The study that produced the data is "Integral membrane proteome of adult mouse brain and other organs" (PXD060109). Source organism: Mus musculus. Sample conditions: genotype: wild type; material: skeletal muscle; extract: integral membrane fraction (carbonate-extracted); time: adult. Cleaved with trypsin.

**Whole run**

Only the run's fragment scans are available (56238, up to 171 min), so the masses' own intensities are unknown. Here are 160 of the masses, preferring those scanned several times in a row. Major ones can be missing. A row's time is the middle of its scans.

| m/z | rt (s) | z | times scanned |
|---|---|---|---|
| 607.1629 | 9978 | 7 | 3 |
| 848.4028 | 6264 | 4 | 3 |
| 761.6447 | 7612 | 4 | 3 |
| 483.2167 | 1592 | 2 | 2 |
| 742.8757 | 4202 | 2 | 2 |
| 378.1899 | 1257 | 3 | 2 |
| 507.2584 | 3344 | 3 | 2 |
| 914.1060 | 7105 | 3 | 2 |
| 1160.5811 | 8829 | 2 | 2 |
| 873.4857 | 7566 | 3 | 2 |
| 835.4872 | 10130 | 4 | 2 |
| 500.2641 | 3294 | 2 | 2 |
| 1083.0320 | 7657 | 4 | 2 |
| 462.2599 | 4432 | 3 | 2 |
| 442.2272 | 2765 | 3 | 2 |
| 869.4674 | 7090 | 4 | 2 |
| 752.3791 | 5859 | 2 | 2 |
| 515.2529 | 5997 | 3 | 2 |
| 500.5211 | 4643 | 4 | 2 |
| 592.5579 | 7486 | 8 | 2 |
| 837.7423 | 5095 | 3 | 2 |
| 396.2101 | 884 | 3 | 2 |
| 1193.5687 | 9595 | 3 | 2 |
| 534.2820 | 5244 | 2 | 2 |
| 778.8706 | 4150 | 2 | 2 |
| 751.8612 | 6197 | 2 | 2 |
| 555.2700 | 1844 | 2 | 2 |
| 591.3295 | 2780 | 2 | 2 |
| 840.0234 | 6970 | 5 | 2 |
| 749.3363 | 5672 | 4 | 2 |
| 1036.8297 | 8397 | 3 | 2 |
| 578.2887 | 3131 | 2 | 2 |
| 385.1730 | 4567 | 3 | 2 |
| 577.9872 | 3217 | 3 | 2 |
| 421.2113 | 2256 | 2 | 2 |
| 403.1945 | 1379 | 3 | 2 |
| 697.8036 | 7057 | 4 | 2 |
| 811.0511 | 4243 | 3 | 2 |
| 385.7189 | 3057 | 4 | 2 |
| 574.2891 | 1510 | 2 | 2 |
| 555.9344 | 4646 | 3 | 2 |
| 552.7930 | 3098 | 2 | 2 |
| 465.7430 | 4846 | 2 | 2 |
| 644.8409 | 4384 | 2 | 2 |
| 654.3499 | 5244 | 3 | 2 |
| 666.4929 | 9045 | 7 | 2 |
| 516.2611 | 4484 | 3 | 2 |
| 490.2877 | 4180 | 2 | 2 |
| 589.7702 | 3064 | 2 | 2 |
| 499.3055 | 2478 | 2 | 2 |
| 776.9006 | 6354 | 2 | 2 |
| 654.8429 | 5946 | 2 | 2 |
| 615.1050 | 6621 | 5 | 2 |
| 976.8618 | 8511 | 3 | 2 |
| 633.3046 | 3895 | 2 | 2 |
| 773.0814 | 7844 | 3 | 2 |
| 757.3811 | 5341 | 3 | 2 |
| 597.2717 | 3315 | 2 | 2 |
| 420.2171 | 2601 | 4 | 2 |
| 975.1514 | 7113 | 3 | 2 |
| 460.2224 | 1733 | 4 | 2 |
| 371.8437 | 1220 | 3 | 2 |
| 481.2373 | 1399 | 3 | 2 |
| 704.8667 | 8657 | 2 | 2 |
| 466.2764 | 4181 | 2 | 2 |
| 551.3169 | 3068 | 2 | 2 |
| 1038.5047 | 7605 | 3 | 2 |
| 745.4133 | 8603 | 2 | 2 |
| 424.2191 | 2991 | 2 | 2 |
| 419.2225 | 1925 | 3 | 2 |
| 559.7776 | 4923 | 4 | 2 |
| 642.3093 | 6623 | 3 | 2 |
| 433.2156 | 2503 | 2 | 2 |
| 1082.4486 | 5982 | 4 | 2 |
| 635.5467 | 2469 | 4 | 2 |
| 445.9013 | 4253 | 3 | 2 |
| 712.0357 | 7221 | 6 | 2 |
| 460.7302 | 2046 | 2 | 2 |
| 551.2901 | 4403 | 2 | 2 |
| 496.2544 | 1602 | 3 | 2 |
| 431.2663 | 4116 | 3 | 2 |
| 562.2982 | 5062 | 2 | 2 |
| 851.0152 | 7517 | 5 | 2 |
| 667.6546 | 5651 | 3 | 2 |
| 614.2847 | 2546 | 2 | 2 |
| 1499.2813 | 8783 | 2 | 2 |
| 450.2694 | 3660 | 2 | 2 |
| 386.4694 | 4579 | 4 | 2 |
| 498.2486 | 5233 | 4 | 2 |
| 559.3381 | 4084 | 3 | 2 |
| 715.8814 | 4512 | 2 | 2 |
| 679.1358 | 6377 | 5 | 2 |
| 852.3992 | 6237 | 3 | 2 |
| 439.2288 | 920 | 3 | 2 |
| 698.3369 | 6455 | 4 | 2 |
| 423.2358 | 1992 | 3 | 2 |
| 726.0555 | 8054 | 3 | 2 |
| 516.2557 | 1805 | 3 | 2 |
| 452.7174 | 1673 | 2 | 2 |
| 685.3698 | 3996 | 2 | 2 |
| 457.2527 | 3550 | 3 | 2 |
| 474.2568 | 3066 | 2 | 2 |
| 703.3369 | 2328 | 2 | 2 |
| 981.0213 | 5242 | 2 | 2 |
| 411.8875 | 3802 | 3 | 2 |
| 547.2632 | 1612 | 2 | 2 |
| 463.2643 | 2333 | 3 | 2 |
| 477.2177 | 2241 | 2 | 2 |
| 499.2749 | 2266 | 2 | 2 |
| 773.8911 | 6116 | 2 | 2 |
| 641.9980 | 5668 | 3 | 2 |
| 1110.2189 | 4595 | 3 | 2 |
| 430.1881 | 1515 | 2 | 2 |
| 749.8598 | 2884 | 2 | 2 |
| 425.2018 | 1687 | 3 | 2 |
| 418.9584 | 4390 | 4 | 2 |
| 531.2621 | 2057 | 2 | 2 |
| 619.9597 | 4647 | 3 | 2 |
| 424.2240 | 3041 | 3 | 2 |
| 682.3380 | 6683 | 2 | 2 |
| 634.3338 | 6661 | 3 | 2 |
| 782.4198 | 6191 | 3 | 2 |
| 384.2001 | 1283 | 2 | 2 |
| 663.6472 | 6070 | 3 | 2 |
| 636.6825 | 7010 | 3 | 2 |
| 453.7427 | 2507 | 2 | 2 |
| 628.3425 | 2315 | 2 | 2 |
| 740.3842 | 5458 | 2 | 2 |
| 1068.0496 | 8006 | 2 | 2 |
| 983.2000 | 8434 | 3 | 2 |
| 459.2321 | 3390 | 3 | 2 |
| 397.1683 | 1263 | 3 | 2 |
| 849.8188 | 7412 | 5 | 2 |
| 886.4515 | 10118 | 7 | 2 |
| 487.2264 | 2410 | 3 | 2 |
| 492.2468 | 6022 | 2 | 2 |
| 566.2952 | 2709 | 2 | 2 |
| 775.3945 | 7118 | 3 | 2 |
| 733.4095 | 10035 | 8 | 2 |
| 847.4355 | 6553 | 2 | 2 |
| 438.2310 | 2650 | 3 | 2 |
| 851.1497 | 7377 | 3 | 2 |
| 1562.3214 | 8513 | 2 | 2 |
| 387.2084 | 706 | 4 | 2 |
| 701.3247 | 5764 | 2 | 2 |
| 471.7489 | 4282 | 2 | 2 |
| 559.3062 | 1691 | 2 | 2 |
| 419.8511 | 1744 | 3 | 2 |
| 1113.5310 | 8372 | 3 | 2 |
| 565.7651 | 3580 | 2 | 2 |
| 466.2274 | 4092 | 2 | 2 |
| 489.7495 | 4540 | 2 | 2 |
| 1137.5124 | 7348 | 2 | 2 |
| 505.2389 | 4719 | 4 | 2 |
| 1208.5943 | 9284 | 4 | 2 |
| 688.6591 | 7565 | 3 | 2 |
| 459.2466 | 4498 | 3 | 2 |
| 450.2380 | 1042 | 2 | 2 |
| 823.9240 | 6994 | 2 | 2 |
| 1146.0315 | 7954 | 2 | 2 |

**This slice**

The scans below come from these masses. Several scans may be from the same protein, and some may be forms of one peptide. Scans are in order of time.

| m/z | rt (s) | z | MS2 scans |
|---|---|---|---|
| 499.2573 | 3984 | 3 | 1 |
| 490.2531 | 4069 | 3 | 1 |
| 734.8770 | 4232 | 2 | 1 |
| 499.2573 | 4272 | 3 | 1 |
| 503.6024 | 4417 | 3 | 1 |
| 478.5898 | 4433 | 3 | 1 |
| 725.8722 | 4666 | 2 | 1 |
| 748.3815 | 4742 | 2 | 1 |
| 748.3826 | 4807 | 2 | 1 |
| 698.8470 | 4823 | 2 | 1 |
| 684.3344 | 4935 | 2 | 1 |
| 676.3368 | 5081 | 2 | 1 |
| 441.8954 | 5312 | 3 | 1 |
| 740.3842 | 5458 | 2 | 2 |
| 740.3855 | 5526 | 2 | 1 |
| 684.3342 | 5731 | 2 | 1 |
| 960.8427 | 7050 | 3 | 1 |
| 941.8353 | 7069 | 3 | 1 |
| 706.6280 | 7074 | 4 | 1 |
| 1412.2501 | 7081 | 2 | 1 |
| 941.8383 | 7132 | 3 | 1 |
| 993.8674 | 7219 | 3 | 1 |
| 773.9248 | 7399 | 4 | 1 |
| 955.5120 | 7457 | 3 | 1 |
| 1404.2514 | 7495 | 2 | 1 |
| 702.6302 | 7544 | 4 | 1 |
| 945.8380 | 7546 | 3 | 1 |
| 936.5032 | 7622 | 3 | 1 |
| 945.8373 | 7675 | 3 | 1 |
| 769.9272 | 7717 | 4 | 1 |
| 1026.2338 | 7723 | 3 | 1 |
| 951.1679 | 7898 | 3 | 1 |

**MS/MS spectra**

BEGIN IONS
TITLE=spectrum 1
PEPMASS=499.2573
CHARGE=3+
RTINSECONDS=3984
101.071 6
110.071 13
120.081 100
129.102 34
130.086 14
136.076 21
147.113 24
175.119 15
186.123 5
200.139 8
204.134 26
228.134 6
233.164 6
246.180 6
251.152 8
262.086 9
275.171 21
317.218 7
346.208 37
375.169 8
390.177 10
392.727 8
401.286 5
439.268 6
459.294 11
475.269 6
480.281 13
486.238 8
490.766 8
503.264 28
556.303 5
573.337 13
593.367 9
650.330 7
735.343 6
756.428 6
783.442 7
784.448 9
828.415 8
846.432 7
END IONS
Matched peaks: 147.11: y1, 204.13: y2, 275.17: y3, 346.21: y4, 459.29: y5, 573.34: y6, 846.43: y9, 390.18: b3, 503.26: b4, 650.33: b5, 129.10: y1-18, 130.09: y1-17, 186.12: y2-18, 556.30: y6-17, 828.42: y9-18, 439.27: b4-64, 486.24: b4-17, 475.27: a4, 200.14: int(NI-28), 228.13: int(NI), 262.09: int(NM[+15.9949]), 375.17: int(NM[+15.9949]L), 120.08: Imm-F
Top candidate: KNM[+15.9949]LFS[+27.9949]GTNIAAGK 50%; KNM[+15.9949]LFSGT[+27.9949]NIAAGK 35%
Protein: Sarcoplasmic/endoplasmic reticulum calcium ATPase 1 (Atp2a1, Q8R429) (or a close relative)

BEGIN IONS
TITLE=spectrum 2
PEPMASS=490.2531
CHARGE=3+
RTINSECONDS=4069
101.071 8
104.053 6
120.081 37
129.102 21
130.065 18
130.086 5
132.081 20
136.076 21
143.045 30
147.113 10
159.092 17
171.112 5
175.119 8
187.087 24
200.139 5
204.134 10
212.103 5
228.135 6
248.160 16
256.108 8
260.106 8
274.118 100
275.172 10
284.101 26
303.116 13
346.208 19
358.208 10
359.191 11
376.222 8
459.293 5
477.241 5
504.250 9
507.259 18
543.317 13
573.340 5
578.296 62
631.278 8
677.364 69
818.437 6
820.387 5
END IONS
Matched peaks: 147.11: y1, 204.13: y2, 275.17: y3, 346.21: y4, 459.29: y5, 573.34: y6, 818.44: y9, 504.25: b4, 129.10: y1-18, 130.09: y1-17, 104.05: Imm-M, 120.08: Imm-F
Top candidate: KN[+0.9840]M[+15.9949]LFSGTNIAAGK 95%
Protein: Sarcoplasmic/endoplasmic reticulum calcium ATPase 1 (Atp2a1, Q8R429) (or a close relative)

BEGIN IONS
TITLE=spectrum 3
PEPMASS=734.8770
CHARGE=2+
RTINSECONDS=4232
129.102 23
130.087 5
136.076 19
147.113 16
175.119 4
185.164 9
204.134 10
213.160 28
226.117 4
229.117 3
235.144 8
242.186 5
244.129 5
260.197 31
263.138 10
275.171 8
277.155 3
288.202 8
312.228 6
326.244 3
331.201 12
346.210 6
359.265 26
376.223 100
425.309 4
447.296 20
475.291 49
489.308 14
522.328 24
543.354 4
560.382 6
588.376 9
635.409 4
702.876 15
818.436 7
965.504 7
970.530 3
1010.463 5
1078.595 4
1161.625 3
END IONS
The same neutral mass as scan 2, at another charge, but 3 min later. Recurring here: that scan's y1, y2, y3, y4 and y9.
Matched peaks: 147.11: y1, 204.13: y2, 275.17: y3, 346.21: y4, 818.44: y9, 965.50: y10, 1078.60: y11, 244.13: b2, 1010.46: b9, 129.10: y1-18, 130.09: y1-17, 1161.63: y12-64, 226.12: b2-18, 702.88: precursor-64^2+
Top candidate: KN[+0.9840]M[+15.9949]LFSGTNIAAGK 90%
Protein: Sarcoplasmic/endoplasmic reticulum calcium ATPase 1 (Atp2a1, Q8R429) (or a close relative)

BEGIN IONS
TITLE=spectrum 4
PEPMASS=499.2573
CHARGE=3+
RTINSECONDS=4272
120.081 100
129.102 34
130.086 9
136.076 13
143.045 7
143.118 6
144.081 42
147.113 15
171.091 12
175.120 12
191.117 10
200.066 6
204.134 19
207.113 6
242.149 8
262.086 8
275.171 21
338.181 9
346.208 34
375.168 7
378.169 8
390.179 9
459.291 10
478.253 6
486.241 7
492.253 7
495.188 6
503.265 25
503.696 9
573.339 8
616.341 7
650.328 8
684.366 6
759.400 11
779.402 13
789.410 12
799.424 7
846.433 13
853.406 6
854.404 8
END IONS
Against scan 3, the neutral mass is about 27.01 Da heavier. Shared peaks include scan 3's y1, y2, y3 and y4.
Matched peaks: 147.11: y1, 204.13: y2, 275.17: y3, 346.21: y4, 459.29: y5, 573.34: y6, 759.40: y8, 846.43: y9, 390.18: b3, 503.27: b4, 650.33: b5, 129.10: y1-18, 130.09: y1-17, 684.37: y7-18, 486.24: b4-17, 262.09: int(NM[+15.9949]), 375.17: int(NM[+15.9949]L), 120.08: Imm-F
Top candidate: KNM[+15.9949]LFSGT[+27.9949]NIAAGK 85%; KNM[+15.9949]LFS[+27.9949]GTNIAAGK 5%
Protein: Sarcoplasmic/endoplasmic reticulum calcium ATPase 1 (Atp2a1, Q8R429) (or a close relative)

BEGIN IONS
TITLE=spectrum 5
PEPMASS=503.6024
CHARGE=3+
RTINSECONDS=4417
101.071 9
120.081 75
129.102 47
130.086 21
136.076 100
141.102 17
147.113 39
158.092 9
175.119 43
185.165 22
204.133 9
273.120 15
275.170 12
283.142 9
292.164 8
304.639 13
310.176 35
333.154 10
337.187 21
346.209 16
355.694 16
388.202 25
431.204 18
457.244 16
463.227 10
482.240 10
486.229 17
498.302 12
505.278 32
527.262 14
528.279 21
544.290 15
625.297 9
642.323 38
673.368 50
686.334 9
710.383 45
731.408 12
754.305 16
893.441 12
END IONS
Matched peaks: 147.11: y1, 204.13: y2, 275.17: y3, 346.21: y4, 731.41: y8, 431.20: b3, 544.29: b4, 129.10: y1-18, 130.09: y1-17, 283.14: b2-17, 527.26: b4-17, 273.12: int(GTN), 120.08: Imm-F
Top candidate: K[+57.0215]NMLFSGTNIAAGK 40%; [+57.0215]-KNMLFSGTNIAAGK 30%; something unlisted 30%
Protein: Sarcoplasmic/endoplasmic reticulum calcium ATPase 1 (Atp2a1, Q8R429) (or a close relative), if the peptide is right

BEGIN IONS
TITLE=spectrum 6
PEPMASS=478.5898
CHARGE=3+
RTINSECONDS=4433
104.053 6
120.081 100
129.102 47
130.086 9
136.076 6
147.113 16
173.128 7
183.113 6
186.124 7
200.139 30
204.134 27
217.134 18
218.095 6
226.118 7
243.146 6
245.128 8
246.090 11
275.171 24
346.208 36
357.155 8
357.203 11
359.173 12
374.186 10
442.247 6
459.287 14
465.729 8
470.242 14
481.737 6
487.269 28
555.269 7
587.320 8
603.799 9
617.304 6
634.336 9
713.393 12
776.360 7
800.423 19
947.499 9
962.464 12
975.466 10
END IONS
Compared with scan 2, this peptide measures about 34.99 Da lighter. The peaks in common include that scan's y1, y2, y3, y4 and y5.
Matched peaks: 147.11: y1, 204.13: y2, 275.17: y3, 346.21: y4, 459.29: y5, 713.39: y8, 357.20: y8^2+, 800.42: y9, 947.50: y10, 243.15: b2, 374.19: b3, 487.27: b4, 634.34: b5, 975.47: b9, 129.10: y1-18, 130.09: y1-17, 186.12: y2-18, 226.12: b2-17, 357.16: b3-17, 470.24: b4-17, 617.30: b5-17, 218.10: int(NM-28), 246.09: int(NM), 359.17: int(NML), 104.05: Imm-M, 120.08: Imm-F
Top candidate: KNMLFSGT[-18.0106]NIAAGK 80%; KNMLFS[-18.0106]GTNIAAGK 5%; something unlisted 15%
Protein: Sarcoplasmic/endoplasmic reticulum calcium ATPase 1 (Atp2a1, Q8R429) (or a close relative)

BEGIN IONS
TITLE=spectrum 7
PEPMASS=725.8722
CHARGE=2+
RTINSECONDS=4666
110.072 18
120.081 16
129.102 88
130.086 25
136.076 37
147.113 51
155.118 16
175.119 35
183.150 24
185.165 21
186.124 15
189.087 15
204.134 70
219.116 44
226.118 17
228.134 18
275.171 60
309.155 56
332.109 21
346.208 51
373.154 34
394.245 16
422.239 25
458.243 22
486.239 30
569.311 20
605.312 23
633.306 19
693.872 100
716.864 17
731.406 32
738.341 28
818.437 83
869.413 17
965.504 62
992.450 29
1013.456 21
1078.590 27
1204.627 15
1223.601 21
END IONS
Compared with scan 2, the neutral mass is about 18.01 Da lighter. The peaks in common include scan 2's y1, y2, y3, y4 and y9. Shifted by that mass: scan 2's b4 to 486.24.
Matched peaks: 147.11: y1, 204.13: y2, 275.17: y3, 346.21: y4, 731.41: y8, 818.44: y9, 965.50: y10, 1078.59: y11, 226.12: b2, 373.15: b3, 486.24: b4, 633.31: b5, 992.45: b9, 129.10: y1-18, 130.09: y1-17, 186.12: y2-18, 309.16: b3-64, 422.24: b4-64, 569.31: b5-64, 458.24: a4, 605.31: a5, 693.87: precursor-64^2+, 716.86: precursor-18^2+, 228.13: int(NI), 120.08: Imm-F
Top candidate: KN[-17.0265]M[+15.9949]LFSGTNIAAGK 75%; something unlisted 25%
Protein: Sarcoplasmic/endoplasmic reticulum calcium ATPase 1 (Atp2a1, Q8R429) (or a close relative), if the peptide is right

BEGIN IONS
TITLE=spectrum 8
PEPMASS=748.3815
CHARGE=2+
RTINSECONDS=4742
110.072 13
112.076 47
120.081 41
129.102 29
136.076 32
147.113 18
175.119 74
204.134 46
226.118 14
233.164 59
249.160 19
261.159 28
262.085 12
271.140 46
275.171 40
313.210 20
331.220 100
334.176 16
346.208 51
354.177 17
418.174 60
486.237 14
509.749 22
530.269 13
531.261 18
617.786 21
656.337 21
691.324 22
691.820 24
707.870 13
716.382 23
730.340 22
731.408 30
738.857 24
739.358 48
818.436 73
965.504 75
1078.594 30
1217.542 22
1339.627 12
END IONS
The same neutral mass as scan 4, in a different charge state, but 8 min later. A modification may sit on another residue here, which would move the fragments between the two sites. Shared peaks include scan 4's y1, y2, y3 and y4.
Matched peaks: 147.11: y1, 204.13: y2, 275.17: y3, 346.21: y4, 731.41: y8, 818.44: y9, 965.50: y10, 1078.59: y11, 271.14: b2, 418.17: b3, 531.26: b4, 354.18: b3-64, 129.10: a1, 716.38: precursor-64^2+, 233.16: int(LF-28), 261.16: int(LF), 262.09: int(NM[+15.9949]), 120.08: Imm-F
Top candidate: K[+27.9949]NM[+15.9949]LFSGTNIAAGK 70%; [+27.9949]-KNM[+15.9949]LFSGTNIAAGK 15%
Protein: Sarcoplasmic/endoplasmic reticulum calcium ATPase 1 (Atp2a1, Q8R429) (or a close relative)

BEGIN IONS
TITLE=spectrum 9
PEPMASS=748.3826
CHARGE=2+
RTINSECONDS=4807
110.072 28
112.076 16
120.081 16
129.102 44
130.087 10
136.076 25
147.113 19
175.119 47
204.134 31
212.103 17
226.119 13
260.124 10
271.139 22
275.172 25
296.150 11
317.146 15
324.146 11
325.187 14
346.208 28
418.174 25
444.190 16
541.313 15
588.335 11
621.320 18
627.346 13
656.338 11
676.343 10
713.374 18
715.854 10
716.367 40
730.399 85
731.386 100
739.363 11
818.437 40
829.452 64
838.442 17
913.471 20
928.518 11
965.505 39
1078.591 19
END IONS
Matched peaks: 147.11: y1, 204.13: y2, 275.17: y3, 346.21: y4, 818.44: y9, 965.51: y10, 1078.59: y11, 271.14: b2, 418.17: b3, 130.09: y1-17, 129.10: a1, 120.08: Imm-F
Top candidate: K[+27.9949]NM[+15.9949]LFSGTNIAAGK 45%; [+27.9949]-KNM[+15.9949]LFSGTNIAAGK 35%; something unlisted 20%
Protein: Sarcoplasmic/endoplasmic reticulum calcium ATPase 1 (Atp2a1, Q8R429) (or a close relative)

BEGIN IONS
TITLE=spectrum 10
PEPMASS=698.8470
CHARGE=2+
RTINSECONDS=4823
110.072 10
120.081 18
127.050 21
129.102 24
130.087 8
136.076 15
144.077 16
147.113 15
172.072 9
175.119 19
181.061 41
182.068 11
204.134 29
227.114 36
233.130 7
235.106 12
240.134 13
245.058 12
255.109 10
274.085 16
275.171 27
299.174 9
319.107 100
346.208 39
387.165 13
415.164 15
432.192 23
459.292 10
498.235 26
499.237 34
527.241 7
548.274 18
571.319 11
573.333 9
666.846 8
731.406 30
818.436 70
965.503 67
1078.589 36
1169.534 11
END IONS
Against scan 2, the neutral mass is about 72.06 Da lighter. The peaks in common include scan 2's y1, y2, y3, y4, y5, y6 and y9. Shifted by that mass: that scan's b4 to 432.19 (b3 here).
Matched peaks: 147.11: y1, 204.13: y2, 275.17: y3, 346.21: y4, 459.29: y5, 573.33: y6, 731.41: y8, 818.44: y9, 965.50: y10, 1078.59: y11, 172.07: b1, 319.11: b2, 432.19: b3, 129.10: y1-18, 130.09: y1-17, 255.11: b2-64, 415.16: b3-17, 144.08: a1, 666.85: precursor-64^2+, 235.11: int(FS), 120.08: Imm-F
Top candidate: [+57.0215]-NM[+15.9949]LFSGTNIAAGK 90%
Protein: Sarcoplasmic/endoplasmic reticulum calcium ATPase 1 (Atp2a1, Q8R429) (or a close relative)

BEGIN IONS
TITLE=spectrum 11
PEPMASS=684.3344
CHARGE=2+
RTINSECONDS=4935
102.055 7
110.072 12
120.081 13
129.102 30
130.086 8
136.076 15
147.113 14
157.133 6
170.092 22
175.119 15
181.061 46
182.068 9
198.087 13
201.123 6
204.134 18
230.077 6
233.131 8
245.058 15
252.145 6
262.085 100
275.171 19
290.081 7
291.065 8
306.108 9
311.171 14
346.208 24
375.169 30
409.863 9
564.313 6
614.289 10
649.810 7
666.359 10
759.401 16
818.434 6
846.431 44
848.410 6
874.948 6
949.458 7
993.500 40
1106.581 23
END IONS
Against scan 10, this peptide measures about 29.03 Da lighter. The peaks in common include scan 10's y1, y2, y3 and y4.
Matched peaks: 147.11: y1, 204.13: y2, 275.17: y3, 346.21: y4, 759.40: y8, 846.43: y9, 993.50: y10, 1106.58: y11, 262.09: b2, 375.17: b3, 129.10: y1-18, 130.09: y1-17, 198.09: b2-64, 245.06: b2-17, 311.17: b3-64, 120.08: Imm-F
Top candidate: NM[+15.9949]LFSGT[+27.9949]NIAAGK 80%; something unlisted 20%
Protein: Sarcoplasmic/endoplasmic reticulum calcium ATPase 1 (Atp2a1, Q8R429) (or a close relative), if the peptide is right

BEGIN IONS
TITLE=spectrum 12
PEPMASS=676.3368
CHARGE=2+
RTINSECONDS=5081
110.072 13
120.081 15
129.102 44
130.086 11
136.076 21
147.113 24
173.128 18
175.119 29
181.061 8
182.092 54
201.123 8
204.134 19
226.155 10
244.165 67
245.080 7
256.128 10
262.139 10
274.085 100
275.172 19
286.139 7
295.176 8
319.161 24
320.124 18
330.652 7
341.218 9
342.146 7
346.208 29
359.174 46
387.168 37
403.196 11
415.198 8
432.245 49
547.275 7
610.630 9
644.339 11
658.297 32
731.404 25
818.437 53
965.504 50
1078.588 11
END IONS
Against scan 10, the neutral mass is about 45.02 Da lighter. The peaks in common include that scan's y1, y2, y3, y4, y8, y9, y10 and y11. Moved by the same mass: scan 10's b2 to 274.09, b3 to 387.17.
Matched peaks: 147.11: y1, 204.13: y2, 275.17: y3, 346.21: y4, 731.40: y8, 818.44: y9, 965.50: y10, 1078.59: y11, 274.09: b2, 387.17: b3, 129.10: y1-18, 130.09: y1-17, 359.17: a3, 120.08: Imm-F
Top candidate: [+27.9949]-NMLFSGTNIAAGK 90%
Protein: Sarcoplasmic/endoplasmic reticulum calcium ATPase 1 (Atp2a1, Q8R429) (or a close relative)

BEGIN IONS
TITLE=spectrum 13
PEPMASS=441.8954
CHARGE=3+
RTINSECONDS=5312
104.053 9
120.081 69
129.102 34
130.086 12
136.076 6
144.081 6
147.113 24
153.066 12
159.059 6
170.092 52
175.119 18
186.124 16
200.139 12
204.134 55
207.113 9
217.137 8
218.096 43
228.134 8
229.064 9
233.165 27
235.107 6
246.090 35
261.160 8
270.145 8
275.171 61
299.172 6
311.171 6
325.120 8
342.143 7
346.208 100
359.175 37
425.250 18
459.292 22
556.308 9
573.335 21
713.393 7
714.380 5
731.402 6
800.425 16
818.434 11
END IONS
Against scan 12, this peptide measures about 27.99 Da lighter. The peaks in common include scan 12's y1, y2, y3, y4, y8 and y9. Shifted by that mass: scan 12's b2 to 246.09, b3 to 359.18.
Matched peaks: 147.11: y1, 204.13: y2, 275.17: y3, 346.21: y4, 459.29: y5, 573.34: y6, 731.40: y8, 818.43: y9, 246.09: b2, 359.18: b3, 129.10: y1-18, 130.09: y1-17, 186.12: y2-18, 556.31: y6-17, 713.39: y8-18, 714.38: y8-17, 800.43: y9-18, 229.06: b2-17, 218.10: a2, 200.14: int(NI-28), 207.11: int(FS-28), 228.13: int(NI), 233.17: int(LF-28), 235.11: int(FS), 261.16: int(LF), 299.17: int(NIA), 104.05: Imm-M, 120.08: Imm-F
Top candidate: NMLFSGTNIAAGK 99%
Protein: Sarcoplasmic/endoplasmic reticulum calcium ATPase 1 (Atp2a1, Q8R429) (or a close relative)

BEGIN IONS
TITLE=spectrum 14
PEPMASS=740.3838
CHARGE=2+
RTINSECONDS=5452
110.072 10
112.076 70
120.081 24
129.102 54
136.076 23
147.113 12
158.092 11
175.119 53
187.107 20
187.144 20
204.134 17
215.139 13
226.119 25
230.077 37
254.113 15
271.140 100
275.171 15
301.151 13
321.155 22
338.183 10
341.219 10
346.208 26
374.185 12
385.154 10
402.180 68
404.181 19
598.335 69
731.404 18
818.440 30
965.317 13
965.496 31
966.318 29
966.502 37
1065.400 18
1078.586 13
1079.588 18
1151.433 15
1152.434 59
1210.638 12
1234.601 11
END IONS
Relative to scan 4, this peptide measures about 16.00 Da lighter. Recurring here: that scan's y1, y2, y3 and y4.
Matched peaks: 147.11: y1, 204.13: y2, 275.17: y3, 346.21: y4, 731.40: y8, 818.44: y9, 965.50: y10, 1078.59: y11, 271.14: b2, 402.18: b3, 187.11: y2-17, 254.11: b2-17, 385.15: b3-17, 129.10: a1, 374.19: a3, 120.08: Imm-F, 966.50: y10 iso1
Top candidate: K[+27.9949]NMLFSGTNIAAGK 85%; [+27.9949]-KNMLFSGTNIAAGK 5%
Protein: Sarcoplasmic/endoplasmic reticulum calcium ATPase 1 (Atp2a1, Q8R429) (or a close relative)

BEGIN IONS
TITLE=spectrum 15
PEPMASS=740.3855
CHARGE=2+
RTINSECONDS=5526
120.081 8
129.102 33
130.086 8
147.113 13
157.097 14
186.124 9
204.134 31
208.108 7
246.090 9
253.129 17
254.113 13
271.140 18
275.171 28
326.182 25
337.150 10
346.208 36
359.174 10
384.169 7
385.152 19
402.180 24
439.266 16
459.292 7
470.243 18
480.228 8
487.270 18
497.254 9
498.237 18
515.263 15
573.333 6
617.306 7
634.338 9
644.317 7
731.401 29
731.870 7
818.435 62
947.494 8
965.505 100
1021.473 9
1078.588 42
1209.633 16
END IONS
The same precursor as scan 14. A modification may sit on another residue here, which would move the fragments between the two sites. Shared peaks include scan 14's y1, y2, y3, y4, y8, y9, y10 and y11.
Matched peaks: 147.11: y1, 204.13: y2, 275.17: y3, 346.21: y4, 459.29: y5, 573.33: y6, 731.40: y8, 818.44: y9, 965.51: y10, 1078.59: y11, 1209.63: y12, 157.10: b1, 271.14: b2, 402.18: b3, 515.26: b4, 1021.47: b9, 130.09: y1-17, 186.12: y2-18, 947.49: y10-18, 253.13: b2-18, 254.11: b2-17, 384.17: b3-18, 385.15: b3-17, 497.25: b4-18, 498.24: b4-17, 644.32: b5-18, 129.10: a1, 487.27: a4, 731.87: precursor-17^2+, 246.09: int(NM), 359.17: int(NML), 120.08: Imm-F
Top candidate: [+27.9949]-KNMLFSGTNIAAGK 90%
Protein: Sarcoplasmic/endoplasmic reticulum calcium ATPase 1 (Atp2a1, Q8R429) (or a close relative)

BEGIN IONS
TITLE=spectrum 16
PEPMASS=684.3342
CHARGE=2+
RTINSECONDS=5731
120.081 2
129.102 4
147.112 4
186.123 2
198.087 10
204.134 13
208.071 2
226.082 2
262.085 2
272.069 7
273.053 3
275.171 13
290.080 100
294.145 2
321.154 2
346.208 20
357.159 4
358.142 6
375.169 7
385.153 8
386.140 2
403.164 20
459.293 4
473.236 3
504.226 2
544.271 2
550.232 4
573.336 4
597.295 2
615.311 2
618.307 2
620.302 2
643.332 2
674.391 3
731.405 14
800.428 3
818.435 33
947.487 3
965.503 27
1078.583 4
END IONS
Against scan 12, the neutral mass is about 15.99 Da heavier. Recurring here: scan 12's y1, y2, y3, y4, y8, y9, y10 and y11. Moved by the same mass: that scan's b2 to 290.08, b3 to 403.16.
Matched peaks: 147.11: y1, 204.13: y2, 275.17: y3, 346.21: y4, 459.29: y5, 573.34: y6, 731.41: y8, 818.44: y9, 965.50: y10, 1078.58: y11, 290.08: b2, 403.16: b3, 550.23: b4, 129.10: y1-18, 186.12: y2-18, 800.43: y9-18, 947.49: y10-18, 226.08: b2-64, 272.07: b2-18, 273.05: b2-17, 385.15: b3-18, 386.14: b3-17, 262.09: a2, 375.17: a3, 120.08: Imm-F
Top candidate: [+27.9949]-NM[+15.9949]LFSGTNIAAGK 80%; something unlisted 20%
Protein: Sarcoplasmic/endoplasmic reticulum calcium ATPase 1 (Atp2a1, Q8R429) (or a close relative), if the peptide is right

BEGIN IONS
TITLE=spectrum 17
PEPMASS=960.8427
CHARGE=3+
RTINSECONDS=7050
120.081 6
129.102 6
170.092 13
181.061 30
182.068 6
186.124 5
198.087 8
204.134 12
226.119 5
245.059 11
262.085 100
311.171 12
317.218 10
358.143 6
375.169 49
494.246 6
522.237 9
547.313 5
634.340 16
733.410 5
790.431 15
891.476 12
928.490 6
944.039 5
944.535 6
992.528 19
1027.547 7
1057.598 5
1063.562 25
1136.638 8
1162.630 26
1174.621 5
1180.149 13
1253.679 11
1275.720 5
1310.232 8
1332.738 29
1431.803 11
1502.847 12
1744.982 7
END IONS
Matched peaks: 204.13: y2, 317.22: y3, 547.31: y5, 634.34: y6, 733.41: y7, 790.43: y8, 891.48: y9, 992.53: y10, 1063.56: y11, 1162.63: y12, 1275.72: y13, 1332.74: y14, 1431.80: y15, 1502.85: y16, 1744.98: y18, 944.04: y20^2+, 1057.60: y22^2+, 1136.64: y24^2+, 1180.15: y25^2+, 1253.68: y26^2+, 1310.23: y27^2+, 262.09: b2, 375.17: b3, 522.24: b4, 129.10: y1-18, 186.12: y2-18, 198.09: b2-64, 245.06: b2-17, 311.17: b3-64, 358.14: b3-17, 494.25: a4, 120.08: Imm-F, 944.54: y20^2+ iso1
Top candidate: NM[+15.9949]LFSGTNIAAGK[+57.0215]AVGIVATTGVSTEIGK 70%; something unlisted 30%
Protein: Sarcoplasmic/endoplasmic reticulum calcium ATPase 1 (Atp2a1, Q8R429), if the peptide is right

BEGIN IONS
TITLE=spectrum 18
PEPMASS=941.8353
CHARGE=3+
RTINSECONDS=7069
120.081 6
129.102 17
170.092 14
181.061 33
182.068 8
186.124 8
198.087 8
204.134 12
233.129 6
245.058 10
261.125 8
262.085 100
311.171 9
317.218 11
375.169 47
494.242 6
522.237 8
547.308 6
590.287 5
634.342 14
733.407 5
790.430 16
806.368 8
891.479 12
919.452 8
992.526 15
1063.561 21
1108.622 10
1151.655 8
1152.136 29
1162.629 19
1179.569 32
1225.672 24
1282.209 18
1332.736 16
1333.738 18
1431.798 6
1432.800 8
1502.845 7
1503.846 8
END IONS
Matched peaks: 204.13: y2, 317.22: y3, 547.31: y5, 634.34: y6, 733.41: y7, 790.43: y8, 891.48: y9, 992.53: y10, 1063.56: y11, 1162.63: y12, 1332.74: y14, 1431.80: y15, 1502.85: y16, 262.09: b2, 375.17: b3, 522.24: b4, 129.10: y1-18, 186.12: y2-18, 198.09: b2-64, 245.06: b2-17, 311.17: b3-64, 494.24: a4, 261.13: int(M[+15.9949]L), 120.08: Imm-F, 1333.74: y14 iso1, 1432.80: y15 iso1, 1503.85: y16 iso1
Top candidate: NM[+15.9949]LFSGTNIAAGKAVGIVATTGVSTEIGK 99%
Protein: Sarcoplasmic/endoplasmic reticulum calcium ATPase 1 (Atp2a1, Q8R429)

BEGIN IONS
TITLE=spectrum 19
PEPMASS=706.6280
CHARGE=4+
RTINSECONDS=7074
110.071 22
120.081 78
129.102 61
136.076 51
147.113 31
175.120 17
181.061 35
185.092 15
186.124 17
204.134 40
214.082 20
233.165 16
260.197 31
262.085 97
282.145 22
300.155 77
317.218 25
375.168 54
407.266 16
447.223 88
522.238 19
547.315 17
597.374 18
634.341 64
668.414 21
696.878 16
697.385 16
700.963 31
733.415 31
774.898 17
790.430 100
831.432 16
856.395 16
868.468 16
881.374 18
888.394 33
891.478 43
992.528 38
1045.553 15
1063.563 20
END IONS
Same neutral mass as scan 18, at another charge and at about the same time. Shared peaks include scan 18's y2, y3, y6, y7, y8, y9, y10 and y11.
Matched peaks: 147.11: y1, 204.13: y2, 317.22: y3, 634.34: y6, 733.42: y7, 790.43: y8, 891.48: y9, 992.53: y10, 1063.56: y11, 262.09: b2, 375.17: b3, 522.24: b4, 881.37: b8, 774.90: b16^2+, 831.43: b17^2+, 129.10: y1-18, 186.12: y2-18, 1045.55: y11-18, 282.15: int(EIG-18), 300.16: int(EIG), 120.08: Imm-F
Top candidate: NM[+15.9949]LFSGTNIAAGKAVGIVATTGVSTEIGK 99%
Protein: Sarcoplasmic/endoplasmic reticulum calcium ATPase 1 (Atp2a1, Q8R429)

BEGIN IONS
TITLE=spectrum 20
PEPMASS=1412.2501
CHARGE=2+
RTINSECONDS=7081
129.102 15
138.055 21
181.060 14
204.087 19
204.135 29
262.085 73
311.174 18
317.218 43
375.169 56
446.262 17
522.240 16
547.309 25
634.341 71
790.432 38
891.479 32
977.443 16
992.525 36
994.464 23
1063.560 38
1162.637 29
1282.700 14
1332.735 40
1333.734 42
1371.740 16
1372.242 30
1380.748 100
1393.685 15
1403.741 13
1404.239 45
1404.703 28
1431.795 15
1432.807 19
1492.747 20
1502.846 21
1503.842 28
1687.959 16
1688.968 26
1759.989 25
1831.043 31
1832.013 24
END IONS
Same neutral mass as scan 18, at another charge and at about the same time. The peaks in common include scan 18's y8, y9, y10, y11, y12, y14, y15 and y16.
Matched peaks: 204.14: y2, 317.22: y3, 446.26: y4, 547.31: y5, 634.34: y6, 790.43: y8, 891.48: y9, 992.53: y10, 1063.56: y11, 1162.64: y12, 1332.74: y14, 1431.80: y15, 1502.85: y16, 1687.96: y18, 262.09: b2, 375.17: b3, 522.24: b4, 994.46: b9, 129.10: y1-18, 311.17: b3-64, 977.44: b9-17, 1403.74: precursor-17^2+, 1333.73: y14 iso1, 1432.81: y15 iso1, 1503.84: y16 iso1, 1688.97: y18 iso1
Top candidate: NM[+15.9949]LFSGTNIAAGKAVGIVATTGVSTEIGK 99%
Protein: Sarcoplasmic/endoplasmic reticulum calcium ATPase 1 (Atp2a1, Q8R429)

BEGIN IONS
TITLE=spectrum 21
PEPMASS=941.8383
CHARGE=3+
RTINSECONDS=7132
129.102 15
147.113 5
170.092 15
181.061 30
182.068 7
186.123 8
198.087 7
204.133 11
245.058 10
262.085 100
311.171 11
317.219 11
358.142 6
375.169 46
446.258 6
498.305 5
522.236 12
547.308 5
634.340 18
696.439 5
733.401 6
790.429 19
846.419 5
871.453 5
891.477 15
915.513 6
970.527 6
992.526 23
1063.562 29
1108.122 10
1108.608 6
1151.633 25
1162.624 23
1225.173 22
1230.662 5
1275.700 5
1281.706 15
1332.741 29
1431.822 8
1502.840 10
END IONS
Same neutral mass as scan 20, in a different charge state. Shared peaks include that scan's y8, y9, y10, y11, y12, y14, y15 and y16.
Matched peaks: 147.11: y1, 204.13: y2, 317.22: y3, 446.26: y4, 547.31: y5, 634.34: y6, 733.40: y7, 790.43: y8, 891.48: y9, 992.53: y10, 1063.56: y11, 1162.62: y12, 1275.70: y13, 1332.74: y14, 1431.82: y15, 1502.84: y16, 915.51: y20^2+, 1108.12: y24^2+, 1151.63: y25^2+, 1225.17: y26^2+, 1281.71: y27^2+, 262.09: b2, 375.17: b3, 522.24: b4, 129.10: y1-18, 186.12: y2-18, 198.09: b2-64, 245.06: b2-17, 311.17: b3-64, 358.14: b3-17
Top candidate: NM[+15.9949]LFSGTNIAAGKAVGIVATTGVSTEIGK 99%
Protein: Sarcoplasmic/endoplasmic reticulum calcium ATPase 1 (Atp2a1, Q8R429)

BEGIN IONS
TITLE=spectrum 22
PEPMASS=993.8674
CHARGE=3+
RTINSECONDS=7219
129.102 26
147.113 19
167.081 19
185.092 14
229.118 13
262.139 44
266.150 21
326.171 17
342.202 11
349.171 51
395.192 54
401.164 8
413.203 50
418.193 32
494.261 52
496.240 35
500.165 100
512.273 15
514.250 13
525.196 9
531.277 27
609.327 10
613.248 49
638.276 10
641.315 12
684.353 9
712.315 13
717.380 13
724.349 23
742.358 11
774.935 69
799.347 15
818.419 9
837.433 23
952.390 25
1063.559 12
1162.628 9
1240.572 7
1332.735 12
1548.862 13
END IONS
Matched peaks: 147.11: y1, 1063.56: y11, 1162.63: y12, 1332.74: y14, 129.10: a1
Top candidate: K[+27.9949]NM[+15.9949]LFSGTNIAAGKAVGIVATTGVSTEIGK 30%; something unlisted 70%
Protein: Sarcoplasmic/endoplasmic reticulum calcium ATPase 1 (Atp2a1, Q8R429), if the peptide is right

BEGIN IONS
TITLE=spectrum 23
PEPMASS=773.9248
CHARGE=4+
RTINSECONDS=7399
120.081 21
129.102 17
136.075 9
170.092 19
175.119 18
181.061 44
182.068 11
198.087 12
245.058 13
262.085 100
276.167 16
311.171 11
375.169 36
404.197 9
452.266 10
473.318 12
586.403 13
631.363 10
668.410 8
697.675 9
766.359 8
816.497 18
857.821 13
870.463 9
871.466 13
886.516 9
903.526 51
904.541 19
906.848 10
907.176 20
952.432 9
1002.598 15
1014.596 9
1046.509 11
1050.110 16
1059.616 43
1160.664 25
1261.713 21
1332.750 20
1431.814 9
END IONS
Compared with scan 21, the neutral mass is about 269.18 Da heavier. Shared peaks include scan 21's b2 and b3. Moved by the same mass: that scan's y2 to 473.32 (y4 here), y3 to 586.40 (y5 here), y5 to 816.50 (y7 here), y6 to 903.53 (y8 here), y7 to 1002.60 (y9 here).
Matched peaks: 175.12: y1, 473.32: y4, 586.40: y5, 816.50: y7, 903.53: y8, 452.27: y8^2+, 1002.60: y9, 1059.62: y10, 1160.66: y11, 1261.71: y12, 631.36: y12^2+, 1332.75: y13, 1431.81: y14, 886.52: y18^2+, 1014.60: y21^2+, 1050.11: y22^2+, 857.82: y27^3+, 906.85: y28^3+, 262.09: b2, 375.17: b3, 198.09: b2-64, 245.06: b2-17, 311.17: b3-64, 120.08: Imm-F, 907.18: y28^3+ iso1
Top candidate: NM[+15.9949]LFSGTNIAAGKAVGIVATTGVSTEIGKIR 99%
Protein: Sarcoplasmic/endoplasmic reticulum calcium ATPase 1 (Atp2a1, Q8R429)

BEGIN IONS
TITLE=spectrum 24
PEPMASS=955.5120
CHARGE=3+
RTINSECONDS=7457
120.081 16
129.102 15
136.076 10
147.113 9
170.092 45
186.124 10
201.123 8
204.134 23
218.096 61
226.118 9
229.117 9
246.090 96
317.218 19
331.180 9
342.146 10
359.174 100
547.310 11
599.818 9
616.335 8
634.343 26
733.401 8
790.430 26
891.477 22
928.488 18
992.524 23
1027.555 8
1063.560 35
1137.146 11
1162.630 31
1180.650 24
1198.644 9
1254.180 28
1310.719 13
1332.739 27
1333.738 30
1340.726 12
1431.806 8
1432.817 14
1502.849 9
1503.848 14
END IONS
Relative to scan 21, the neutral mass is about 41.02 Da heavier. Recurring here: that scan's y8, y9, y10, y11, y12, y14, y15 and y16.
Matched peaks: 147.11: y1, 204.13: y2, 317.22: y3, 547.31: y5, 634.34: y6, 790.43: y8, 891.48: y9, 992.52: y10, 1063.56: y11, 1162.63: y12, 1332.74: y14, 1431.81: y15, 1502.85: y16, 246.09: b2, 359.17: b3, 129.10: y1-18, 186.12: y2-18, 616.34: y6-18, 342.15: b3-17, 928.49: b19-17^2+, 218.10: a2, 331.18: a3, 120.08: Imm-F, 1333.74: y14 iso1, 1432.82: y15 iso1, 1503.85: y16 iso1
Top candidate: NMLFSGTNIAAGK[+57.0215]AVGIVATTGVSTEIGK 65%; something unlisted 35%
Protein: Sarcoplasmic/endoplasmic reticulum calcium ATPase 1 (Atp2a1, Q8R429), if the peptide is right

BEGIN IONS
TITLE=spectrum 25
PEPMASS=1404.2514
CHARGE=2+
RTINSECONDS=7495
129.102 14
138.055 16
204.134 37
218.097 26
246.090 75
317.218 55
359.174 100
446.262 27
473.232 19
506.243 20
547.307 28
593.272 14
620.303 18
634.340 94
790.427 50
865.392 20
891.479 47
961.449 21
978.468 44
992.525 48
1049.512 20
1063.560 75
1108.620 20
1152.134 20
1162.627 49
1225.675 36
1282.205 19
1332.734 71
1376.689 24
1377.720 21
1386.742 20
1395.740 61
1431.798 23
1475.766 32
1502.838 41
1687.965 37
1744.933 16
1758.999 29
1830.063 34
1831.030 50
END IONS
Compared with scan 19, this peptide measures about 15.99 Da lighter. The peaks in common include that scan's y2, y3, y6, y8, y9, y10 and y11. Moved by the same mass: scan 19's b2 to 246.09, b3 to 359.17, b4 to 506.24, b8 to 865.39.
Matched peaks: 204.13: y2, 317.22: y3, 446.26: y4, 547.31: y5, 634.34: y6, 790.43: y8, 891.48: y9, 992.53: y10, 1063.56: y11, 1162.63: y12, 1332.73: y14, 1431.80: y15, 1502.84: y16, 1687.97: y18, 1759.00: y19, 246.09: b2, 359.17: b3, 506.24: b4, 593.27: b5, 865.39: b8, 978.47: b9, 1049.51: b10, 1376.69: b14, 1475.77: b15, 1744.93: b18, 129.10: y1-18, 961.45: b9-17, 218.10: a2, 1395.74: precursor-17^2+
Top candidate: NMLFSGTNIAAGKAVGIVATTGVSTEIGK 99%
Protein: Sarcoplasmic/endoplasmic reticulum calcium ATPase 1 (Atp2a1, Q8R429)

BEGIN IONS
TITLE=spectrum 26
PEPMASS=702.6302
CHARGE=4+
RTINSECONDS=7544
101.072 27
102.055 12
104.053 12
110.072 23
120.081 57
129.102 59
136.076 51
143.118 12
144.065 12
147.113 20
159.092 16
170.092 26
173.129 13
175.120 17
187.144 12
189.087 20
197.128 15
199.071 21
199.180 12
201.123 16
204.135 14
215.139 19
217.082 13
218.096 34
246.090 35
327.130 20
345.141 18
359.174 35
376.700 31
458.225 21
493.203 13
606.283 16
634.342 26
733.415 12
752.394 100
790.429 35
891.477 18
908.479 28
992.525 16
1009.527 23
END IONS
The same neutral mass as scan 25, at another charge. The peaks in common include that scan's b2, b3, y2, y6, y8, y9 and y10.
Matched peaks: 147.11: y1, 204.14: y2, 634.34: y6, 733.42: y7, 790.43: y8, 891.48: y9, 992.53: y10, 246.09: b2, 359.17: b3, 129.10: y1-18, 218.10: a2, 102.06: Imm-E, 104.05: Imm-M, 120.08: Imm-F
Top candidate: NMLFSGTNIAAGKAVGIVATTGVSTEIGK 90%
Protein: Sarcoplasmic/endoplasmic reticulum calcium ATPase 1 (Atp2a1, Q8R429)

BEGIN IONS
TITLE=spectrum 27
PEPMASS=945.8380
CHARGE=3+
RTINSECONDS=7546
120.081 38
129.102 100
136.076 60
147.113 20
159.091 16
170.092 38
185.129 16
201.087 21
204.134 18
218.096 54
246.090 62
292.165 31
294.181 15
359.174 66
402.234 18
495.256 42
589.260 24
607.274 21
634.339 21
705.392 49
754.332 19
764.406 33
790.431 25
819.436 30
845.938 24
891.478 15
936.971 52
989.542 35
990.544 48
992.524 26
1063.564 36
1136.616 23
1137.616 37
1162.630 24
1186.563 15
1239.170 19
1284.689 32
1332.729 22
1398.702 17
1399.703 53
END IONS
Matched peaks: 147.11: y1, 204.13: y2, 634.34: y6, 790.43: y8, 891.48: y9, 992.52: y10, 1063.56: y11, 1162.63: y12, 1332.73: y14, 1239.17: y26^2+, 246.09: b2, 359.17: b3, 129.10: y1-18, 218.10: a2, 120.08: Imm-F
Top candidate: NMLFS[+27.9949]GTNIAAGKAVGIVATTGVSTEIGK 20%; NMLFSGT[+27.9949]NIAAGKAVGIVATTGVSTEIGK 10%; something unlisted 70%
Protein: Sarcoplasmic/endoplasmic reticulum calcium ATPase 1 (Atp2a1, Q8R429), if the peptide is right

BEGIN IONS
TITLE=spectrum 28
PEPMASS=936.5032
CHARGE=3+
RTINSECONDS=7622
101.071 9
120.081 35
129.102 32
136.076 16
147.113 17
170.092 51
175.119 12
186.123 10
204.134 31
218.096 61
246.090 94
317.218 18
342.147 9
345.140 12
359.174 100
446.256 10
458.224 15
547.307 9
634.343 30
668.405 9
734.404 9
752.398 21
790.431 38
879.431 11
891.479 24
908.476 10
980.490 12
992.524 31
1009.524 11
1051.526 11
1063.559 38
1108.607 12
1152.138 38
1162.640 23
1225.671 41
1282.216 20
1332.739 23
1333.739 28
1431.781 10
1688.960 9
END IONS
The same neutral mass as scan 25, in a different charge state, but 2 min later. Recurring here: scan 25's y6, y8, y9, y10, y11, y12, y14 and y15.
Matched peaks: 147.11: y1, 204.13: y2, 317.22: y3, 446.26: y4, 547.31: y5, 634.34: y6, 790.43: y8, 891.48: y9, 992.52: y10, 1063.56: y11, 1162.64: y12, 1332.74: y14, 1431.78: y15, 246.09: b2, 359.17: b3, 908.48: b19^2+, 1009.52: b21^2+, 129.10: y1-18, 186.12: y2-18, 342.15: b3-17, 218.10: a2, 120.08: Imm-F, 1333.74: y14 iso1
Top candidate: NMLFSGTNIAAGKAVGIVATTGVSTEIGK 99%
Protein: Sarcoplasmic/endoplasmic reticulum calcium ATPase 1 (Atp2a1, Q8R429)

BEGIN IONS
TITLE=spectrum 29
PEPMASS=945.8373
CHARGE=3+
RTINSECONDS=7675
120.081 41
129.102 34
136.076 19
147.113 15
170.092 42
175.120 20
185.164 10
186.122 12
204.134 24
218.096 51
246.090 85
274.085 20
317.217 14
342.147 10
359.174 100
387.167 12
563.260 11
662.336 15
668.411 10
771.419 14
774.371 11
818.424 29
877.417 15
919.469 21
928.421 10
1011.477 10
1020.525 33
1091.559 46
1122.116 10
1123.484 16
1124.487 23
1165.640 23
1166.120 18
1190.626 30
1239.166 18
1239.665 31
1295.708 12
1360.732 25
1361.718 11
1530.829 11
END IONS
Relative to scan 26, this peptide measures about 28.00 Da heavier. The peaks in common include that scan's b2, b3, y1 and y2. Shifted by that mass: that scan's y6 to 662.34, y8 to 818.42, y9 to 919.47, y10 to 1020.53.
Matched peaks: 147.11: y1, 204.13: y2, 317.22: y3, 662.34: y6, 818.42: y8, 919.47: y9, 1020.53: y10, 1091.56: y11, 1190.63: y12, 1360.73: y14, 1530.83: y16, 1122.12: y24^2+, 1165.64: y25^2+, 1239.17: y26^2+, 1295.71: y27^2+, 246.09: b2, 359.17: b3, 129.10: y1-18, 186.12: y2-18, 342.15: b3-17, 218.10: a2, 120.08: Imm-F, 1239.67: y26^2+ iso1
Top candidate: NMLFSGTNIAAGKAVGIVATTGVS[+27.9949]TEIGK 55%; NMLFSGTNIAAGKAVGIVATTGVST[+27.9949]EIGK 30%
Protein: Sarcoplasmic/endoplasmic reticulum calcium ATPase 1 (Atp2a1, Q8R429)

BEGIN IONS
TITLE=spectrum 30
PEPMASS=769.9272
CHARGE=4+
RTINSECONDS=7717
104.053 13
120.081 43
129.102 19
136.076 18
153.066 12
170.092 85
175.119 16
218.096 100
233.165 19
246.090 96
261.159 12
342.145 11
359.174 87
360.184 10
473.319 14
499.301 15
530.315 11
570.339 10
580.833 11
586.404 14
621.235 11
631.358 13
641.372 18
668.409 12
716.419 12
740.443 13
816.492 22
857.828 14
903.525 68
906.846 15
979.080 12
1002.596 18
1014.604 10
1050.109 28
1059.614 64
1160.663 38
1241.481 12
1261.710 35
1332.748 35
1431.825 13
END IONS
Against scan 23, the neutral mass is about 15.99 Da lighter. The peaks in common include scan 23's y12, y12^2+, y13, y14, y21^2+, y22^2+, y27^3+ and y28^3+. Shifted by that mass: scan 23's b2 to 246.09, b3 to 359.17.
Matched peaks: 175.12: y1, 473.32: y4, 586.40: y5, 816.49: y7, 903.53: y8, 1002.60: y9, 1059.61: y10, 530.32: y10^2+, 1160.66: y11, 580.83: y11^2+, 1261.71: y12, 631.36: y12^2+, 1332.75: y13, 1431.83: y14, 716.42: y14^2+, 979.08: y20^2+, 1014.60: y21^2+, 1050.11: y22^2+, 857.83: y27^3+, 906.85: y28^3+, 246.09: b2, 359.17: b3, 342.15: b3-17, 218.10: a2, 233.17: int(LF-28), 261.16: int(LF), 104.05: Imm-M, 120.08: Imm-F
Top candidate: NMLFSGTNIAAGKAVGIVATTGVSTEIGKIR 99%
Protein: Sarcoplasmic/endoplasmic reticulum calcium ATPase 1 (Atp2a1, Q8R429)

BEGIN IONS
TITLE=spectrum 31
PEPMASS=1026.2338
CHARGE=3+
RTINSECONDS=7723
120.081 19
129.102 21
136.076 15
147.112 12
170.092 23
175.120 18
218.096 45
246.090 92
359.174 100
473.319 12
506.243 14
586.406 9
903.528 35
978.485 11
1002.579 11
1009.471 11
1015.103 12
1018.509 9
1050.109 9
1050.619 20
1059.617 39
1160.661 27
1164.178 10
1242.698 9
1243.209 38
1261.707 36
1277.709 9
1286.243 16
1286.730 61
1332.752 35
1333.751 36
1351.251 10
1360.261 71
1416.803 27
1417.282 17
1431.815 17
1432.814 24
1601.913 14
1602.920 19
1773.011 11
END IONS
The same neutral mass as scan 30, at another charge and at about the same time. Shared peaks include scan 30's y8, y9, y10, y11, y12, y13, y14 and y22^2+.
Matched peaks: 175.12: y1, 473.32: y4, 586.41: y5, 903.53: y8, 1002.58: y9, 1059.62: y10, 1160.66: y11, 1261.71: y12, 1332.75: y13, 1431.82: y14, 1601.91: y16, 1050.11: y22^2+, 1242.70: y26^2+, 1286.24: y27^2+, 246.09: b2, 359.17: b3, 506.24: b4, 978.49: b9, 1277.71: y27-17^2+, 1351.25: y28-17^2+, 218.10: a2, 120.08: Imm-F, 1050.62: y22^2+ iso1, 1333.75: y13 iso1, 1432.81: y14 iso1, 1602.92: y16 iso1
Top candidate: NMLFSGTNIAAGKAVGIVATTGVSTEIGKIR 99%
Protein: Sarcoplasmic/endoplasmic reticulum calcium ATPase 1 (Atp2a1, Q8R429)

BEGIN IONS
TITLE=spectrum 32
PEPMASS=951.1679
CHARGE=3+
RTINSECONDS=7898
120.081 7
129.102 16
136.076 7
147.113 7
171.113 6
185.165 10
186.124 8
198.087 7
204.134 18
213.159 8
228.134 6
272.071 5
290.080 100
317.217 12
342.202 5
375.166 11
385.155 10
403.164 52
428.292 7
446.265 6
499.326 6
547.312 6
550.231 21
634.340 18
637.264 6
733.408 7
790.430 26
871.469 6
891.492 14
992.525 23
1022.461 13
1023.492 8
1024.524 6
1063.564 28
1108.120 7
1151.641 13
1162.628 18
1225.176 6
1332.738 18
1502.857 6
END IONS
Compared with scan 21, this peptide measures about 27.99 Da heavier. Shared peaks include that scan's y8, y10, y11, y12, y14, y24^2+, y25^2+ and y26^2+. Shifted by that mass: that scan's b2 to 290.08, b3 to 403.16, b4 to 550.23.
Matched peaks: 147.11: y1, 204.13: y2, 317.22: y3, 446.27: y4, 547.31: y5, 634.34: y6, 733.41: y7, 790.43: y8, 992.53: y10, 1063.56: y11, 1162.63: y12, 1332.74: y14, 1108.12: y24^2+, 1151.64: y25^2+, 1225.18: y26^2+, 290.08: b2, 403.16: b3, 550.23: b4, 637.26: b5, 1022.46: b9, 129.10: y1-18, 186.12: y2-18, 272.07: b2-18, 385.16: b3-18, 375.17: a3, 171.11: int(AV), 185.17: int(IV-28), 213.16: int(IV), 228.13: int(NI), 120.08: Imm-F
Top candidate: [+27.9949]-NM[+15.9949]LFSGTNIAAGKAVGIVATTGVSTEIGK 90%
Protein: Sarcoplasmic/endoplasmic reticulum calcium ATPase 1 (Atp2a1, Q8R429)

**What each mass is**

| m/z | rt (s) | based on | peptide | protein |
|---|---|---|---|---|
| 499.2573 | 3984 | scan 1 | KNM[+15.9949]LFS[+27.9949]GTNIAAGK (site uncertain) | Atp2a1 (or a close relative) |
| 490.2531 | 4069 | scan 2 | KN[+0.9840]M[+15.9949]LFSGTNIAAGK | Atp2a1 (or a close relative) |
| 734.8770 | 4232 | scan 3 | KN[+0.9840]M[+15.9949]LFSGTNIAAGK | Atp2a1 (or a close relative) |
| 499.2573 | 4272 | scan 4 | KNM[+15.9949]LFSGT[+27.9949]NIAAGK (site uncertain) | Atp2a1 (or a close relative) |
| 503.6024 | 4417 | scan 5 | K[+57.0215]NMLFSGTNIAAGK (only a guess) | Atp2a1 (or a close relative), if the peptide is right |
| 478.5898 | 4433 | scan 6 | KNMLFSGT[-18.0106]NIAAGK (site uncertain) | Atp2a1 (or a close relative) |
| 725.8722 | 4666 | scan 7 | KN[-17.0265]M[+15.9949]LFSGTNIAAGK (uncertain) | Atp2a1 (or a close relative), if the peptide is right |
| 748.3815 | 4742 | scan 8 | K[+27.9949]NM[+15.9949]LFSGTNIAAGK (site uncertain) | Atp2a1 (or a close relative) |
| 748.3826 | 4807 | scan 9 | K[+27.9949]NM[+15.9949]LFSGTNIAAGK (site uncertain) | Atp2a1 (or a close relative) |
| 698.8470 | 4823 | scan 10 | [+57.0215]-NM[+15.9949]LFSGTNIAAGK | Atp2a1 (or a close relative) |
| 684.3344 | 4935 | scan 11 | NM[+15.9949]LFSGT[+27.9949]NIAAGK (uncertain) | Atp2a1 (or a close relative), if the peptide is right |
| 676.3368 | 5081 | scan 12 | [+27.9949]-NMLFSGTNIAAGK | Atp2a1 (or a close relative) |
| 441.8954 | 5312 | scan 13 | NMLFSGTNIAAGK | Atp2a1 (or a close relative) |
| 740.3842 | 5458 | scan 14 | K[+27.9949]NMLFSGTNIAAGK (site uncertain) | Atp2a1 (or a close relative) |
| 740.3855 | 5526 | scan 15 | [+27.9949]-KNMLFSGTNIAAGK | Atp2a1 (or a close relative) |
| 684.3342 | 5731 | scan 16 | [+27.9949]-NM[+15.9949]LFSGTNIAAGK (uncertain) | Atp2a1 (or a close relative), if the peptide is right |
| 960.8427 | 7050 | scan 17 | NM[+15.9949]LFSGTNIAAGK[+57.0215]AVGIVATTGVSTEIGK (uncertain) | Atp2a1, if the peptide is right |
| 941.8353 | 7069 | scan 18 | NM[+15.9949]LFSGTNIAAGKAVGIVATTGVSTEIGK | Atp2a1 |
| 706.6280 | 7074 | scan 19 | NM[+15.9949]LFSGTNIAAGKAVGIVATTGVSTEIGK | Atp2a1 |
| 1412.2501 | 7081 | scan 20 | NM[+15.9949]LFSGTNIAAGKAVGIVATTGVSTEIGK | Atp2a1 |
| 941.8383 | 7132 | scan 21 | NM[+15.9949]LFSGTNIAAGKAVGIVATTGVSTEIGK | Atp2a1 |
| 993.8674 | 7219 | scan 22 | K[+27.9949]NM[+15.9949]LFSGTNIAAGKAVGIVATTGVSTEIGK (only a guess) | Atp2a1, if the peptide is right |
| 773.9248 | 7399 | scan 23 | NM[+15.9949]LFSGTNIAAGKAVGIVATTGVSTEIGKIR | Atp2a1 |
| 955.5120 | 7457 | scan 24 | NMLFSGTNIAAGK[+57.0215]AVGIVATTGVSTEIGK (uncertain) | Atp2a1, if the peptide is right |
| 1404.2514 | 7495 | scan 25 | NMLFSGTNIAAGKAVGIVATTGVSTEIGK | Atp2a1 |
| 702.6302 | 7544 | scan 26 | NMLFSGTNIAAGKAVGIVATTGVSTEIGK | Atp2a1 |
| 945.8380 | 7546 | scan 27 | NMLFS[+27.9949]GTNIAAGKAVGIVATTGVSTEIGK (only a guess) | Atp2a1, if the peptide is right |
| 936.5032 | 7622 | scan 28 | NMLFSGTNIAAGKAVGIVATTGVSTEIGK | Atp2a1 |
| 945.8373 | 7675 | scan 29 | NMLFSGTNIAAGKAVGIVATTGVS[+27.9949]TEIGK (site uncertain) | Atp2a1 |
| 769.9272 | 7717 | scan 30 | NMLFSGTNIAAGKAVGIVATTGVSTEIGKIR | Atp2a1 |
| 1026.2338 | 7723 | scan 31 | NMLFSGTNIAAGKAVGIVATTGVSTEIGKIR | Atp2a1 |
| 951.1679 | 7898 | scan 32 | [+27.9949]-NM[+15.9949]LFSGTNIAAGKAVGIVATTGVSTEIGK | Atp2a1 |

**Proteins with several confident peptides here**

- Scans 1, 2, 3, 4, 6, 8, 9, 10, 12, 13, 14, 15, 18, 19, 20, 21, 23, 25, 26, 28, 29, 30, 31 and 32: 4 peptides of Sarcoplasmic/endoplasmic reticulum calcium ATPase 1 (Atp2a1, Q8R429). These scans cover residues 205-236 of its 994 residues. 2 of the peptides could also come from a close relative. Scans 5, 7, 11, 16, 17, 22, 24 and 27 may belong here too.